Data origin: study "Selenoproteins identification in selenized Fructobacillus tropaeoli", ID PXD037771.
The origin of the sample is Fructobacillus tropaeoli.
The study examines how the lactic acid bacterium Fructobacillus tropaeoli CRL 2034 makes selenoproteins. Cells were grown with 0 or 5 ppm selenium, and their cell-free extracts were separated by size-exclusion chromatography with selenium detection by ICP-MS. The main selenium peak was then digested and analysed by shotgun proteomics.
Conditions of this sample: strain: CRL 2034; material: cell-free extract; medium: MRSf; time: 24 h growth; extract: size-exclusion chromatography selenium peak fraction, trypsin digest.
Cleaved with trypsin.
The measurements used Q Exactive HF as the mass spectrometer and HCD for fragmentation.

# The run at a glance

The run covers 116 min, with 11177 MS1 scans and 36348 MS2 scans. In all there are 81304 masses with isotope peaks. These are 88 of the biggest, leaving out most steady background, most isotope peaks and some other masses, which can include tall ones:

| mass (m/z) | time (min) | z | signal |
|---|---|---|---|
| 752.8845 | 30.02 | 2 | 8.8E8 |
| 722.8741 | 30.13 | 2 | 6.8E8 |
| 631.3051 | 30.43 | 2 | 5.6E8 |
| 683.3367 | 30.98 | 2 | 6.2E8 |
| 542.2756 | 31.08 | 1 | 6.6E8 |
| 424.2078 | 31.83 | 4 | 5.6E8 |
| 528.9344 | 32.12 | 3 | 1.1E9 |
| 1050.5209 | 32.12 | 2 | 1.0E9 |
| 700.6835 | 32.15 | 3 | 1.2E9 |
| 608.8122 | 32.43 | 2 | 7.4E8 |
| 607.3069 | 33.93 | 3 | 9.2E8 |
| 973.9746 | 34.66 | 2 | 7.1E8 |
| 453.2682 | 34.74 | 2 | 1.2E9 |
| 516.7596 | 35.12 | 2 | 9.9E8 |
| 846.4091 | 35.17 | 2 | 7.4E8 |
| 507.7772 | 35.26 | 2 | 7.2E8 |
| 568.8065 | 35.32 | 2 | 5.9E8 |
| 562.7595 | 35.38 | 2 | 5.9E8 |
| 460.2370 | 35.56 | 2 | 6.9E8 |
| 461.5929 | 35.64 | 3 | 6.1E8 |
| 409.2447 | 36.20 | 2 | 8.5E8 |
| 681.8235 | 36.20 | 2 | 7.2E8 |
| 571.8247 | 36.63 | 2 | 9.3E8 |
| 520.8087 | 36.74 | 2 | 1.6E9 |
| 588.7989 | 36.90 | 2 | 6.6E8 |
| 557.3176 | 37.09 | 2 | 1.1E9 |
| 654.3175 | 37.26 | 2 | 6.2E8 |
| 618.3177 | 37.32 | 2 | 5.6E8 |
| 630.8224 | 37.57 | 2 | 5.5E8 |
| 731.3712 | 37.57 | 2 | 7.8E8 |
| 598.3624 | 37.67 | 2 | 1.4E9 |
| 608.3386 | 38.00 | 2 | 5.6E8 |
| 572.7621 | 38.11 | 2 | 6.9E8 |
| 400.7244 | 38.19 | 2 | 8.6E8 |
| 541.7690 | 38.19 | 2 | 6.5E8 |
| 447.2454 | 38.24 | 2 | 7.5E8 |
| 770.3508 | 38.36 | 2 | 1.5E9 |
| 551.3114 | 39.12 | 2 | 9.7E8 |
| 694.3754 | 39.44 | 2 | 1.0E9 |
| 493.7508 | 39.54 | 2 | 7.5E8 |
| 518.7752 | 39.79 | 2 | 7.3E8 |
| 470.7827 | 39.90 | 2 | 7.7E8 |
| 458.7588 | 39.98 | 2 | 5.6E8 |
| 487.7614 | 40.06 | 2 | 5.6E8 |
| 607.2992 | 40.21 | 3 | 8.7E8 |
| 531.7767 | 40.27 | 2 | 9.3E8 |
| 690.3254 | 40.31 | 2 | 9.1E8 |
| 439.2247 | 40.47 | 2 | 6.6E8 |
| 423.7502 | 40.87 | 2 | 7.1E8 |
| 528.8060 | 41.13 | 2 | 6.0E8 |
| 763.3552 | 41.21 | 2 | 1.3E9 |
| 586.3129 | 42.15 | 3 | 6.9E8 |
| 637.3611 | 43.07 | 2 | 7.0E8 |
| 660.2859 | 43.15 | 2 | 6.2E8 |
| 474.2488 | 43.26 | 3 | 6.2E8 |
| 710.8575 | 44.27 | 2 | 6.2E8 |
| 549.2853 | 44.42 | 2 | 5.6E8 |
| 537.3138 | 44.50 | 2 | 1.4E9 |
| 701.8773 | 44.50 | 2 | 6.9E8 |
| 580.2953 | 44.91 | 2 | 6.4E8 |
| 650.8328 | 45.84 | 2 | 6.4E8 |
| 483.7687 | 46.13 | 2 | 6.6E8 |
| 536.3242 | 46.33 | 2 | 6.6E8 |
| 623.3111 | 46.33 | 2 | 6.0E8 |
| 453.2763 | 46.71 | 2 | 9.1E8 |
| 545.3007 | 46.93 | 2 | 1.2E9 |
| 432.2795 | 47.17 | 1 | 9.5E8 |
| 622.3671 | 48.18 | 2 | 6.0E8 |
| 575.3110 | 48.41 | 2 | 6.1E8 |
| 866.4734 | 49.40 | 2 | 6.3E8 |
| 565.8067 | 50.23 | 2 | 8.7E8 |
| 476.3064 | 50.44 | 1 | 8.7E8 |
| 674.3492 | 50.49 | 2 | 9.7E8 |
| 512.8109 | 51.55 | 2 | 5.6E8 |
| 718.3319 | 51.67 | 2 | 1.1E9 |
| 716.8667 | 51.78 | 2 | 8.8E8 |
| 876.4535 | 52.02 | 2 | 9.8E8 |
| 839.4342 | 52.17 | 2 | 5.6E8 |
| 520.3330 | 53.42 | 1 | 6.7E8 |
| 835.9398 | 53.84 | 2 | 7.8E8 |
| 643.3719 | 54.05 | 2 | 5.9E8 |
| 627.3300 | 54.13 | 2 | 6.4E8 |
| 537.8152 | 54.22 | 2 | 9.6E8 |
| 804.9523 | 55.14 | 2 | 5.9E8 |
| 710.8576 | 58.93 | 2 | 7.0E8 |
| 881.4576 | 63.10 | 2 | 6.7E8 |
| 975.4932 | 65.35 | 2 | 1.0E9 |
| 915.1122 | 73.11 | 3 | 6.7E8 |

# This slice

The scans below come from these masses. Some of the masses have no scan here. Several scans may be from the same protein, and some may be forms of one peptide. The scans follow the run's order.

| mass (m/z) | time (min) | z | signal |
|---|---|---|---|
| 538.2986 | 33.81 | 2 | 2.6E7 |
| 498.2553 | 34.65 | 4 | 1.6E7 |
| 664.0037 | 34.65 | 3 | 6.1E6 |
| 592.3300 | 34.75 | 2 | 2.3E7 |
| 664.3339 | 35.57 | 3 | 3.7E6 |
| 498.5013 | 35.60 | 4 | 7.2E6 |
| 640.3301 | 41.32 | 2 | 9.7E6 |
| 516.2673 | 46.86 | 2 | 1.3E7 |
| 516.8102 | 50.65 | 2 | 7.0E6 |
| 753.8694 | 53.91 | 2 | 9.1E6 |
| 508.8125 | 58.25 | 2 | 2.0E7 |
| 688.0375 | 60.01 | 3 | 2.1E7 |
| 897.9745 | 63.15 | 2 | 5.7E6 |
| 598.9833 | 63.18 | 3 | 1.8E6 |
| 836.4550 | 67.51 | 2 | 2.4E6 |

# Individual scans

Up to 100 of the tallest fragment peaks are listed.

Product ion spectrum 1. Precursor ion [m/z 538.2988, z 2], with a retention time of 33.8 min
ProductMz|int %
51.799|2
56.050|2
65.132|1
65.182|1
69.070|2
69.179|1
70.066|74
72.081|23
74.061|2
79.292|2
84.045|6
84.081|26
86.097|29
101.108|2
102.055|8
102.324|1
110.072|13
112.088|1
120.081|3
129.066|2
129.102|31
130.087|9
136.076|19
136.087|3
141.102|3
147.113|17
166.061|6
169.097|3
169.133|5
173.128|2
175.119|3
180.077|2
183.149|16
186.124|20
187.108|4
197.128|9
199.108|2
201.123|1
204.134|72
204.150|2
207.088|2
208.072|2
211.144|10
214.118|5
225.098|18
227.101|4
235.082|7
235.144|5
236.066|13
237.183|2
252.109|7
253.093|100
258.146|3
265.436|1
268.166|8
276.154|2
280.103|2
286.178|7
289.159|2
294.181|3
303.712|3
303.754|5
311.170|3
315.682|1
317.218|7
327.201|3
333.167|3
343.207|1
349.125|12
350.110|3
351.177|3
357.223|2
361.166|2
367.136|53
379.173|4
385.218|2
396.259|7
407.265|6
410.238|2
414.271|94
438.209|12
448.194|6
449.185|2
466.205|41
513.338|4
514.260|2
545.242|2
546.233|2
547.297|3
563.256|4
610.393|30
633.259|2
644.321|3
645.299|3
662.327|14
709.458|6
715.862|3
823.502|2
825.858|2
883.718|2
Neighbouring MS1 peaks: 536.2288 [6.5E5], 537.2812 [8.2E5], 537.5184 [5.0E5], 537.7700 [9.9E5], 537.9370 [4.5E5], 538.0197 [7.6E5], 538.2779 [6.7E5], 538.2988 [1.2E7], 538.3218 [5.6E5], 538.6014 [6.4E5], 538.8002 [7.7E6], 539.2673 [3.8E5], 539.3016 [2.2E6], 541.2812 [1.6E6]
ID: DHNVPVPIGK
Confidence: 99%
Ions assigned:
70.066,immonium P
72.081,immonium V
84.081,immonium K-NH3
86.097,immonium L/I
101.108,immonium K
110.072,immonium H
129.102,y1-H2O
130.087,y1-NH3
147.113,y1
169.133,int(VP-CO)
183.149,int(PI-CO)
186.124,y2-H2O
187.108,y2-NH3
197.128,int(VP)
204.134,y2
211.144,int(PI)
214.118,int(NV)
225.098,a2
235.082,b2-H2O
252.109,int(HN)
253.093,b2
268.166,int(PIG)
294.181,int(PVP)
311.170,int(NVP)
317.218,y3
349.125,b3-H2O
350.110,b3-NH3
351.177,int(HNV)
367.136,b3
396.259,y4-H2O
407.265,int(PVPI)
410.238,int(NVPV)
414.271,y4
438.209,a4
448.194,b4-H2O
466.205,b4
513.338,y5
545.242,b5-H2O
546.233,b5-NH3
563.256,b5
610.393,y6
644.321,b6-H2O
645.299,b6-NH3
662.327,b6
709.458,y7
823.502,y8

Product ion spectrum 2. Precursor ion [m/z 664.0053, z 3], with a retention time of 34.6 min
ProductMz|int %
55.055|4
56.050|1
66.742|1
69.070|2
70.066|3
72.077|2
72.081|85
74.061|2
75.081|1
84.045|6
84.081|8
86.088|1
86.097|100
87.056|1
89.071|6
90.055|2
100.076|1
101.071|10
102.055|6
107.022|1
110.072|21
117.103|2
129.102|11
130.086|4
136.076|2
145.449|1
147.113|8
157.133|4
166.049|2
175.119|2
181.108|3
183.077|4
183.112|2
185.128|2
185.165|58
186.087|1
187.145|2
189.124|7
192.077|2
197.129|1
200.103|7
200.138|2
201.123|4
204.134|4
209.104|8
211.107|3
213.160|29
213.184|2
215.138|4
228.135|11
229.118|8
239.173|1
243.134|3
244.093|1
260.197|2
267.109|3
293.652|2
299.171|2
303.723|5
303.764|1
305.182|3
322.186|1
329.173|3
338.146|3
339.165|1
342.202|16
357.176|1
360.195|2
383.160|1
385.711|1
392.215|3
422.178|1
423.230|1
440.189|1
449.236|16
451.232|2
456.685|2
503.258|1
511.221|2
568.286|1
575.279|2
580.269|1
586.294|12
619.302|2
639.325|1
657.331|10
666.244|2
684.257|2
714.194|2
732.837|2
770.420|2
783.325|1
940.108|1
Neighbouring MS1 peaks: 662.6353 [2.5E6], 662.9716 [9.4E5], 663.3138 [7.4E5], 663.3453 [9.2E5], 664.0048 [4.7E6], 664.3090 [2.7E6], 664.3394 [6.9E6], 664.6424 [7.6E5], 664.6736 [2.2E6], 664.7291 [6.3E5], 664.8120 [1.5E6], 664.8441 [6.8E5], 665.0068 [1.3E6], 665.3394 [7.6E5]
ID: LVEIAHENGADAIAHGSTGK
Confidence: 99%
Ions assigned:
72.081,immonium V
74.061,y1^2+
84.045,immonium E-H2O
84.081,immonium K-NH3
86.097,immonium L/I
87.056,immonium N
102.055,immonium E
110.072,immonium H
129.102,y1-H2O
130.086,y1-NH3
147.113,y1
157.133,int(IA-CO)
181.108,int(AH-CO)
185.128,int(IA)
185.165,a2
201.123,int(VE-CO)
204.134,y2
209.104,int(AH)
211.107,int(VE-H2O)
213.160,b2
215.138,int(EI-CO)
229.118,int(VE)
243.134,int(EI)
244.093,int(EN)
267.109,int(HE)
293.652,y6^2+
305.182,y3
322.186,int(IAH)
329.173,y7^2+
338.146,int(AHE)
342.202,b3
385.711,y8^2+
392.215,y4
449.236,y5
451.232,int(EIAH)
568.286,y6-H2O
575.279,b11^2+
586.294,y6
639.325,y7-H2O
657.331,y7
732.837,y15^2+
770.420,y8

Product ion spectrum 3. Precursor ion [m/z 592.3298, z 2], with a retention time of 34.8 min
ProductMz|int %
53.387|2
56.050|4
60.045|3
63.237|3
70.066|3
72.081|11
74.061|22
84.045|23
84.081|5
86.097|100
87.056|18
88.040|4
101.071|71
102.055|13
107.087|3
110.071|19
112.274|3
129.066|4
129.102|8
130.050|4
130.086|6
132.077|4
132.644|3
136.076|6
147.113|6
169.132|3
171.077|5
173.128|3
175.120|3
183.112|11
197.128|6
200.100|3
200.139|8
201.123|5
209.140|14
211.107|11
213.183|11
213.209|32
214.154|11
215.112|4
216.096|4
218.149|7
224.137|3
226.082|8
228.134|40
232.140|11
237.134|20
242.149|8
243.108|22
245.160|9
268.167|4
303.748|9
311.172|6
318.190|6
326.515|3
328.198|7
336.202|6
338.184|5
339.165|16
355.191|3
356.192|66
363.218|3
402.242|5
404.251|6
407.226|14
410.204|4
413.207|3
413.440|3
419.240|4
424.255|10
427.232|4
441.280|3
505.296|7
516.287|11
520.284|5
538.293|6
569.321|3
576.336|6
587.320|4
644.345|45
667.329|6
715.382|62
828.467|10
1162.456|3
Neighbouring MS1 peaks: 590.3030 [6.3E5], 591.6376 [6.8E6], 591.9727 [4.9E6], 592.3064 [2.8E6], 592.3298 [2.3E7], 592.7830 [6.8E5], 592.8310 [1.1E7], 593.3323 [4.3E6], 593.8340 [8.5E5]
ID: LNQIAGANGIGR
Confidence: 99%
Ions assigned:
84.045,immonium Q-NH3
86.097,immonium L/I
87.056,immonium N
101.071,immonium Q
129.066,int(AG)
175.120,y1
200.139,a2
211.107,b2-NH3
214.154,int(QI-CO)
215.112,y2-NH3
228.134,b2
232.140,y2
242.149,int(QI)
243.108,int(NQ)
328.198,a3
338.184,b3-H2O
339.165,b3-NH3
356.192,b3
402.242,y4
427.232,int(NQIA)
516.287,y5
587.320,y6
644.345,y7
715.382,y8
828.467,y9
Another precursor seems to contribute: HVVTTENTSDLATSVAK, charge 3, m/z 591.64; its peaks: y1 147.113, y2 218.149, b2 237.134, b3 336.202, y4 404.251, y5 505.296, b5 538.293, y6 576.336

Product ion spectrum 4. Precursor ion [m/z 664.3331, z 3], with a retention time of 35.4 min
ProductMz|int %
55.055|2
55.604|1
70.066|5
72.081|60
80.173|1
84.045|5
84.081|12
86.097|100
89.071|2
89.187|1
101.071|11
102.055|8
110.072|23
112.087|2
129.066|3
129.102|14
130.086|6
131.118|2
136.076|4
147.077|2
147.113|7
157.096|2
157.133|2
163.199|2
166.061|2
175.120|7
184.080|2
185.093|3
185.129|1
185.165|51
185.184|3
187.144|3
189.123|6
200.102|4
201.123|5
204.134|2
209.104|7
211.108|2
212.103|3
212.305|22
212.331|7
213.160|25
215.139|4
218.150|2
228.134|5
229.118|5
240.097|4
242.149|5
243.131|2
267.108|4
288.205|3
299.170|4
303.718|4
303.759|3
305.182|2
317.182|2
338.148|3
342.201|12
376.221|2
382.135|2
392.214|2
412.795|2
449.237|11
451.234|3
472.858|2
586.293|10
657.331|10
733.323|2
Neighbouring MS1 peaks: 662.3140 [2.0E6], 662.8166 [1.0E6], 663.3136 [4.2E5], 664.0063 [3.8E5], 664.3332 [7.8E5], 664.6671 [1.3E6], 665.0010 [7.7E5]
Relative to scan 2, this peptide measures about 0.98 Da heavier. The peaks in common include that scan's b3, y1, y2, y3, y4, y5, y6 and y7.
ID: LVEIAHEN[+0.9840]GADAIAHGSTGK
Confidence: 90%
Ions assigned:
72.081,immonium V
84.045,immonium E-H2O
84.081,immonium K-NH3
86.097,immonium L/I
101.071,int(GA-CO)
102.055,immonium E
110.072,immonium H
129.066,int(GA)
129.102,y1-H2O
130.086,y1-NH3
147.113,y1
157.133,int(IA-CO)
185.129,int(IA)
185.165,a2
201.123,int(VE-CO)
204.134,y2
209.104,int(AH)
211.108,int(VE-H2O)
213.160,b2
215.139,int(EI-CO)
229.118,int(VE)
243.131,int(EI)
267.108,int(HE)
305.182,y3
338.148,int(AHE)
342.201,b3
382.135,int(HEN[+0.9840])
392.214,y4
449.237,y5
586.293,y6
657.331,y7

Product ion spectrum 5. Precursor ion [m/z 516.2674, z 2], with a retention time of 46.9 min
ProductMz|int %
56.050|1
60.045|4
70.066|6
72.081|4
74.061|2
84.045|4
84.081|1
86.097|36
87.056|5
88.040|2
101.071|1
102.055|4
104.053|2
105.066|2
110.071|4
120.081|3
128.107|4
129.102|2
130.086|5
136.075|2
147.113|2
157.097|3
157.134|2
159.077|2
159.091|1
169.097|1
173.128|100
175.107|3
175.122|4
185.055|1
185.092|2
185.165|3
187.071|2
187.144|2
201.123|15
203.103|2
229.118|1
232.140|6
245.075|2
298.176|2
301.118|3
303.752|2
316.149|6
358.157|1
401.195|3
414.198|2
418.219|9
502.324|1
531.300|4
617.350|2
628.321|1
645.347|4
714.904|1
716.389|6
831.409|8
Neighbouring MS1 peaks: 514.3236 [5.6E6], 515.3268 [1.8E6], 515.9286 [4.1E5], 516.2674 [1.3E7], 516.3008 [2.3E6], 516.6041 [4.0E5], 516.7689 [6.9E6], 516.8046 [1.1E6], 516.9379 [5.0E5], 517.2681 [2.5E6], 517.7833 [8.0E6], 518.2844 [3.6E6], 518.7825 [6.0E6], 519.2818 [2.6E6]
ID: SIDANLWGR
Confidence: 99%
Ions assigned:
60.045,a1
86.097,immonium L/I
87.056,immonium N
88.040,immonium D
159.077,int(DA-CO)
159.091,immonium W
173.128,a2
187.071,int(DA)
201.123,b2
229.118,int(ID)
232.140,y2
316.149,b3
401.195,y3-NH3
414.198,int(IDAN)
418.219,y3
531.300,y4
628.321,y5-NH3
645.347,y5
716.389,y6
831.409,y7

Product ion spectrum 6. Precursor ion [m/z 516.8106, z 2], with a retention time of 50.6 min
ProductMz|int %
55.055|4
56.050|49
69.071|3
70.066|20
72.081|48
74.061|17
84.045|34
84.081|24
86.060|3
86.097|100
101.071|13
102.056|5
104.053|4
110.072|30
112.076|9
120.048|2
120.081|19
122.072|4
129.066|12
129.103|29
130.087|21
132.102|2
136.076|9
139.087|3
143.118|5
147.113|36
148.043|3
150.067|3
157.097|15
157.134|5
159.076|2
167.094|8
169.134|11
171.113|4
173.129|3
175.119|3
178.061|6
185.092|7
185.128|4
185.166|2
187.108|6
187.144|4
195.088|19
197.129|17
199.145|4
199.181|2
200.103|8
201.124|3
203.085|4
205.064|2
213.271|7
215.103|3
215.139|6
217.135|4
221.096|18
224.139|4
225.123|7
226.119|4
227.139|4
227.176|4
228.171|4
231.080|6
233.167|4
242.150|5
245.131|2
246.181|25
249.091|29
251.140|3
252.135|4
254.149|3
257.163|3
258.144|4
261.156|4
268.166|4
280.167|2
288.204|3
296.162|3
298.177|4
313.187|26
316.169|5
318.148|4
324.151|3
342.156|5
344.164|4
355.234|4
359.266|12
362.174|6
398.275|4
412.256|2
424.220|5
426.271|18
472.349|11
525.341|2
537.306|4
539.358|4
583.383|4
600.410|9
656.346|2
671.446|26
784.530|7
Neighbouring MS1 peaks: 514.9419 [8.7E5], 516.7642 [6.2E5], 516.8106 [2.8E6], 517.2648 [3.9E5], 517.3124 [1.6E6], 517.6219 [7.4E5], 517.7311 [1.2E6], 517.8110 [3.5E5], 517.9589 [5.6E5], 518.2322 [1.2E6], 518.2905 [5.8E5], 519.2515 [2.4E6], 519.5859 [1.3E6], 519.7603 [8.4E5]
ID: M[+15.9949]TLAQLIVK
Confidence: 99%
Ions assigned:
72.081,immonium V
74.061,immonium T
84.045,immonium Q-NH3
84.081,immonium K-NH3
86.097,immonium L/I
101.071,immonium Q
104.053,immonium M
120.048,a1
129.103,y1-H2O
130.087,y1-NH3
147.113,y1
185.092,b2-CH4SO
221.096,a2
228.171,y2-H2O
231.080,b2-H2O
246.181,y2
249.091,b2
298.177,b3-CH4SO
313.187,int(LAQ)
344.164,b3-H2O
355.234,int(QLI)
359.266,y3
362.174,b3
426.271,int(LAQL)
472.349,y4
583.383,y5-NH3
600.410,y5
656.346,b6-H2O
671.446,y6
784.530,y7

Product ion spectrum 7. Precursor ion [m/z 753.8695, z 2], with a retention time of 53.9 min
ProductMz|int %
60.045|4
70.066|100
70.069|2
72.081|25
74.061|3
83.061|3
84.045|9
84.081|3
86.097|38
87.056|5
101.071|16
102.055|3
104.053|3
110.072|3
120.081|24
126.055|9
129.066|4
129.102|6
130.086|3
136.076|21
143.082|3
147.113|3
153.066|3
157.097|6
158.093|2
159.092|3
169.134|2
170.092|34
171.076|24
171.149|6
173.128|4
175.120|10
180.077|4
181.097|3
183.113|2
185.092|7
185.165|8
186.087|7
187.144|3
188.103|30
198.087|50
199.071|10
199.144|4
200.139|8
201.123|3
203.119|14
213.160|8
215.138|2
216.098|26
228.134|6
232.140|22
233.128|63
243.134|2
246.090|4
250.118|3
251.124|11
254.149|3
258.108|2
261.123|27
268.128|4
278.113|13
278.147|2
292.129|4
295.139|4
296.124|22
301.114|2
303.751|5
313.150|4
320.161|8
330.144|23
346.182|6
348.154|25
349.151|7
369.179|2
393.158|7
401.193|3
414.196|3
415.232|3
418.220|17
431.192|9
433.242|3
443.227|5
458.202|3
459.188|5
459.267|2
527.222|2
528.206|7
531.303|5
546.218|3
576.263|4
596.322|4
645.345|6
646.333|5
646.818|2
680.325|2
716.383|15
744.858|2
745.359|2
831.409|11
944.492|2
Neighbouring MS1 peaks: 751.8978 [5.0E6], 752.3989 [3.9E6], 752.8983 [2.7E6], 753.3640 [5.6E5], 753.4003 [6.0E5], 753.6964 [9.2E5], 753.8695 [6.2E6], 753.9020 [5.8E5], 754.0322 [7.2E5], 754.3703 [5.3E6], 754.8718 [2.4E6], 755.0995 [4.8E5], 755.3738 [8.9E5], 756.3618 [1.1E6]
Compared with scan 5, this peptide measures about 475.20 Da heavier. Recurring here: that scan's y2, y3, y4, y5, y6 and y7.
ID: QSPYSIDANLWGR
Confidence: 99%
Ions assigned:
60.045,immonium S
70.066,immonium P
84.045,immonium Q-NH3
86.097,immonium L/I
87.056,immonium N
101.071,a1
136.076,immonium Y
157.097,int(SP-CO)
158.093,y1-NH3
159.092,immonium W
173.128,int(SI-CO)
175.120,y1
183.113,int(SI-H2O)
185.092,int(SP)
186.087,int(AN)
188.103,a2
198.087,b2-H2O
199.071,b2-NH3
200.139,int(NL-CO)
201.123,int(SI)
216.098,b2
228.134,int(NL)
232.140,y2
233.128,int(PY-CO)
261.123,int(PY)
295.139,b3-H2O
296.124,b3-NH3
301.114,int(DAN)
313.150,b3
330.144,int(SPY-H2O)
348.154,int(SPY)
401.193,y3-NH3
414.196,int(IDAN)
418.220,y3
458.202,b4-H2O
459.188,b4-NH3
531.303,y4
546.218,b5-NH3
576.263,int(PYSID)
645.345,y5
716.383,y6
744.858,precursor-H2O^2+
745.359,precursor-NH3^2+
831.409,y7
944.492,y8

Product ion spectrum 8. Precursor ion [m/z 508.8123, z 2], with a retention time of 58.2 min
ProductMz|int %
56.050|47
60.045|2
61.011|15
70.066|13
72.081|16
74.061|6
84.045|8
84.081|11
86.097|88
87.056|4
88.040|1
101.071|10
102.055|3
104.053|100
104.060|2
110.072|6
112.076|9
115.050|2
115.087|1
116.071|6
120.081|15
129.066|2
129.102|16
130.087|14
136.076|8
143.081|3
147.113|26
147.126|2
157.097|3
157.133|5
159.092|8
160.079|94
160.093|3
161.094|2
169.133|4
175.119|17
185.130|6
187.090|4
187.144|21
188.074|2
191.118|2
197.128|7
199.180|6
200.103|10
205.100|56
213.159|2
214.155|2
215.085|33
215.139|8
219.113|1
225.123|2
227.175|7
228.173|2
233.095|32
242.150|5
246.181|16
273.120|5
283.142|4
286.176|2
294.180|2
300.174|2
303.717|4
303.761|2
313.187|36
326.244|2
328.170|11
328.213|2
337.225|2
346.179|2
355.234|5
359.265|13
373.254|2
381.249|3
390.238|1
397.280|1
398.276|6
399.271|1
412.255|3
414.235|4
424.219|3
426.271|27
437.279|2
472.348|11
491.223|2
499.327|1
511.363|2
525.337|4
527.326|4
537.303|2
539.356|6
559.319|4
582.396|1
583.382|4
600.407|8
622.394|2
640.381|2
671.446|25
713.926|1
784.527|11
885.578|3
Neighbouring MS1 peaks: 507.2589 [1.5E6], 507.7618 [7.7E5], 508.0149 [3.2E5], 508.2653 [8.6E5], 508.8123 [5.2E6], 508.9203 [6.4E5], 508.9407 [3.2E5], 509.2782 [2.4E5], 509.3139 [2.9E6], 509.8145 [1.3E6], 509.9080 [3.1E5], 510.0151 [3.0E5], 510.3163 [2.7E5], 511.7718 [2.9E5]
Compared with scan 6, the neutral mass is about 16.00 Da lighter. Recurring here: scan 6's y1, y2, y3, y4, y5, y6 and y7. Moved by the same mass: scan 6's b2 to 233.095, b3 to 346.179.
ID: MTLAQLIVK
Confidence: 99%
Ions assigned:
72.081,immonium V
74.061,immonium T
84.045,immonium Q-NH3
84.081,immonium K-NH3
86.097,immonium L/I
101.071,immonium Q
104.053,immonium M
129.102,y1-H2O
130.087,y1-NH3
147.113,y1
157.133,int(LA-CO)
185.130,int(LA)
187.144,int(TL-CO)
197.128,int(TL-H2O)
199.180,int(LI-CO)
200.103,int(AQ)
205.100,a2
213.159,int(IV)
214.155,int(QL-CO)
215.085,b2-H2O
215.139,int(TL)
227.175,int(LI)
228.173,y2-H2O
233.095,b2
242.150,int(QL)
246.181,y2
286.176,int(TLA)
313.187,int(LAQ)
326.244,int(LIV)
328.170,b3-H2O
346.179,b3
355.234,int(QLI)
359.265,y3
414.235,int(TLAQ)
426.271,int(LAQL)
472.348,y4
583.382,y5-NH3
600.407,y5
671.446,y6
784.527,y7
885.578,y8

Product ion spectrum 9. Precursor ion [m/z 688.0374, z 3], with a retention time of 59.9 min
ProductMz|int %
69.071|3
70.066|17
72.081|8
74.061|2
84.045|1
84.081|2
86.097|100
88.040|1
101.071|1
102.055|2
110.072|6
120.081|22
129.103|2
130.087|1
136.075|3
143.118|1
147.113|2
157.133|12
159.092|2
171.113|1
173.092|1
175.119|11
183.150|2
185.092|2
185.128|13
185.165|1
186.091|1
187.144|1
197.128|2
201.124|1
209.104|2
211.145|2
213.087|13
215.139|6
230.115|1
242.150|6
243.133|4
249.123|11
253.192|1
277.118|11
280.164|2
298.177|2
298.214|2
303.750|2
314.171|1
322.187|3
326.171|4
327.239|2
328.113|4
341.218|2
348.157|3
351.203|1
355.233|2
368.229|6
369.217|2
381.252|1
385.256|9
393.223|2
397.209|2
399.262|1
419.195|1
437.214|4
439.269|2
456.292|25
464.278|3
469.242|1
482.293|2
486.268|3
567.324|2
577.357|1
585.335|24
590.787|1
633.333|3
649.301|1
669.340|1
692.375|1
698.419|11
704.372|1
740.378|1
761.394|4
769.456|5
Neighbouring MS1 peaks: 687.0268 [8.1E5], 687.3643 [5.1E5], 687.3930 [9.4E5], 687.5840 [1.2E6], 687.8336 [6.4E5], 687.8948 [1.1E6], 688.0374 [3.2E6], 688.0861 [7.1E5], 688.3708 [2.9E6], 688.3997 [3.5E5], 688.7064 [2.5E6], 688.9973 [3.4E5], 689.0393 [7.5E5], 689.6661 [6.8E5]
ID: FEAAIHALDPDLAIEAPIR
Confidence: 99%
Ions assigned:
70.066,immonium P
84.045,immonium E-H2O
86.097,immonium L/I
88.040,immonium D
102.055,immonium E
110.072,immonium H
120.081,immonium F
175.119,y1
183.150,int(PI-CO)
185.092,int(DP-CO)
209.104,int(HA)
211.145,int(PI)
213.087,int(DP)
215.139,int(IE-CO)
243.133,int(IE)
249.123,a2
277.118,b2
314.171,int(AIE)
322.187,int(AIH)
326.171,int(LDP)
328.113,int(DPD)
348.157,b3
368.229,y3-NH3
385.256,y3
393.223,int(AAIH)
397.209,int(ALDP)
419.195,b4
437.214,int(HALD)
439.269,y4-NH3
456.292,y4
567.324,y5-H2O
585.335,y5
590.787,b11^2+
669.340,b6
698.419,y6
740.378,b7
769.456,y7
Another precursor seems to contribute: ALITTLGAFPVDR, charge 2, m/z 687.39; its peaks: b2 185.128, b3 298.214, b4 399.262, y4 486.268, y5 633.333, y6 704.372, y7 761.394

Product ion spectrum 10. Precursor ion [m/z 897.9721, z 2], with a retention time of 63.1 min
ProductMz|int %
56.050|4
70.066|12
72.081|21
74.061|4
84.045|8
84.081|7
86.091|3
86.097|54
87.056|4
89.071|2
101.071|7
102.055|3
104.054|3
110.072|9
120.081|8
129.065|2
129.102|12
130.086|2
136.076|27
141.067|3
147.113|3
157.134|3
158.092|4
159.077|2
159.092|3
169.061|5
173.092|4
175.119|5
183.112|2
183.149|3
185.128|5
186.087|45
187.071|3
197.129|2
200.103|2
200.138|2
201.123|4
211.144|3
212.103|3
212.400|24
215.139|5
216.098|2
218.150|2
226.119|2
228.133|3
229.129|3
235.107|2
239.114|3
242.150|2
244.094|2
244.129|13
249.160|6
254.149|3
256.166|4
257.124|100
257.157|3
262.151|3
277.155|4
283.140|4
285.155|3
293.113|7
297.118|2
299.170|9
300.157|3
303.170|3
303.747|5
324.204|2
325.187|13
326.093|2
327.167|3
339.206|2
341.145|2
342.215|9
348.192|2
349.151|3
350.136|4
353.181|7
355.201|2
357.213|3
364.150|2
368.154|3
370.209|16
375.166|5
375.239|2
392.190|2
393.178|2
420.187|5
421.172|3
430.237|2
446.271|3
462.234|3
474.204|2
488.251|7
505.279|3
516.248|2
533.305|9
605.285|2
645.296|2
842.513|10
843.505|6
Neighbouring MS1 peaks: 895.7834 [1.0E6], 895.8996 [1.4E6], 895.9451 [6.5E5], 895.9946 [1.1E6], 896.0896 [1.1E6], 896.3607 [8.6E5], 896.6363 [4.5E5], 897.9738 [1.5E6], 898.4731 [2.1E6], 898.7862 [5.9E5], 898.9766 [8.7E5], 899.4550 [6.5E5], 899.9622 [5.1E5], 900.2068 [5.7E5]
ID: ANALYEGAYPLVSALSR
Confidence: 99%
Ions assigned:
70.066,immonium P
72.081,immonium V
84.045,immonium E-H2O
86.097,immonium L/I
87.056,immonium N
101.071,int(GA-CO)
102.055,immonium E
129.065,int(GA)
136.076,immonium Y
141.067,int(SA-H2O)
157.134,int(AL-CO)
158.092,a2
159.077,int(SA)
169.061,b2-NH3
175.119,y1
183.112,int(LS-H2O)
183.149,int(PL-CO)
185.128,int(AL)
186.087,b2
187.071,int(EG)
201.123,int(LS)
211.144,int(PL)
229.129,a3
235.107,int(AY)
239.114,b3-H2O
249.160,int(LY-CO)
257.124,b3
262.151,y2
277.155,int(LY)
293.113,int(YE)
299.170,int(NAL)
342.215,a4
348.192,int(ALY)
350.136,int(YEG)
353.181,b4-NH3
370.209,b4
375.239,y3
421.172,int(YEGA)
446.271,y4
462.234,int(NALY)
516.248,b5-NH3
533.305,y5
842.513,y8

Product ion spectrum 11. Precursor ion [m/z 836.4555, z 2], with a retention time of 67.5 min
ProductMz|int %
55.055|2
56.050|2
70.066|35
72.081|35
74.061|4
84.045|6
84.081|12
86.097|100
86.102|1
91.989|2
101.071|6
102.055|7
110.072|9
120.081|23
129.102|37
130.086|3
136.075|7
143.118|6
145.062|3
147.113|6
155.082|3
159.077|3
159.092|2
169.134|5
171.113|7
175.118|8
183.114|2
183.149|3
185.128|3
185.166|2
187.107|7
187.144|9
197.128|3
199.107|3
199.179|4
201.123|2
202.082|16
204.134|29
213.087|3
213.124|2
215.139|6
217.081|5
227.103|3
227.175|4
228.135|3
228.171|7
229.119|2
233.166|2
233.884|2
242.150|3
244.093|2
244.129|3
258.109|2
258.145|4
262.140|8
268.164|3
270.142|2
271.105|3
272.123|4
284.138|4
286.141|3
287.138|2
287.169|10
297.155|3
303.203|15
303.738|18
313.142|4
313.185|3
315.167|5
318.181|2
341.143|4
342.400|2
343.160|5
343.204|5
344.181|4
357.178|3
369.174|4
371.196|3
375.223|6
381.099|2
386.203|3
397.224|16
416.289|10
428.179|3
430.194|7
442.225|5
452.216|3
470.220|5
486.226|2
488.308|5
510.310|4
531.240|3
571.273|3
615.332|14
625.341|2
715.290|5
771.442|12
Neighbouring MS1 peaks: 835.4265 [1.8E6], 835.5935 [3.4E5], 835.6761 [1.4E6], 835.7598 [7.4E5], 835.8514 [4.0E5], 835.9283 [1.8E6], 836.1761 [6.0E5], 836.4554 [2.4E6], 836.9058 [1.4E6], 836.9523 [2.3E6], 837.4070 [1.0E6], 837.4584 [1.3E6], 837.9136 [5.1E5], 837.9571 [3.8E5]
ID: SGGLDTSVAIPWLIDK
Confidence: 90%
Ions assigned:
70.066,immonium P
72.081,immonium V
74.061,immonium T
84.081,immonium K-NH3
86.097,immonium L/I
129.102,y1-H2O
130.086,y1-NH3
145.062,b2
147.113,y1
159.092,immonium W
202.082,b3
228.135,int(GGL)
244.129,y2-H2O
258.145,int(SVA)
262.140,y2
286.141,int(GLD)
287.169,a4
297.155,b4-H2O
315.167,b4
343.160,int(GGLD)
375.223,y3
397.224,int(IPW)
430.194,b5
488.308,y4
510.310,int(IPWL)
531.240,b6
771.442,y6

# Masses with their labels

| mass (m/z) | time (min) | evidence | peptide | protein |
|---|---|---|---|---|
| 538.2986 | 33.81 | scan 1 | DHNVPVPIGK | argG |
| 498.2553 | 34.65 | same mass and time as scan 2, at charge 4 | LVEIAHENGADAIAHGSTGK | argG |
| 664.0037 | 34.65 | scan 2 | LVEIAHENGADAIAHGSTGK | argG |
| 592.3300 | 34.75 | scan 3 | LNQIAGANGIGR | argG |
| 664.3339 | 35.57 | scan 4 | LVEIAHEN[+0.9840]GADAIAHGSTGK | argG |
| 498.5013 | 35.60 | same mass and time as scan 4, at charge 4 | LVEIAHEN[+0.9840]GADAIAHGSTGK | argG |
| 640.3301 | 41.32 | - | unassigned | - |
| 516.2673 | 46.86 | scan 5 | SIDANLWGR | argG |
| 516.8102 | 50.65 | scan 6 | M[+15.9949]TLAQLIVK | argG |
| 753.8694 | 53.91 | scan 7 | QSPYSIDANLWGR | argG |
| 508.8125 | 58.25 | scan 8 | MTLAQLIVK | argG |
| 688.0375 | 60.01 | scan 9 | FEAAIHALDPDLAIEAPIR | argG |
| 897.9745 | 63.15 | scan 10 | ANALYEGAYPLVSALSR | argG |
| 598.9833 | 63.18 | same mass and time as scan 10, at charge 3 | ANALYEGAYPLVSALSR | argG |
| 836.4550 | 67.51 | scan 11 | SGGLDTSVAIPWLIDK | argG |

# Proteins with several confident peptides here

- Scans 1, 2, 3, 4, 5, 6, 7, 8, 9, 10 and 11: 9 peptides of Argininosuccinate synthase (argG, A0A3F3H339). These scans cover residues 10-25, 78-94, 101-120, 127-145, 160-182 and 234-254 of its 404 residues.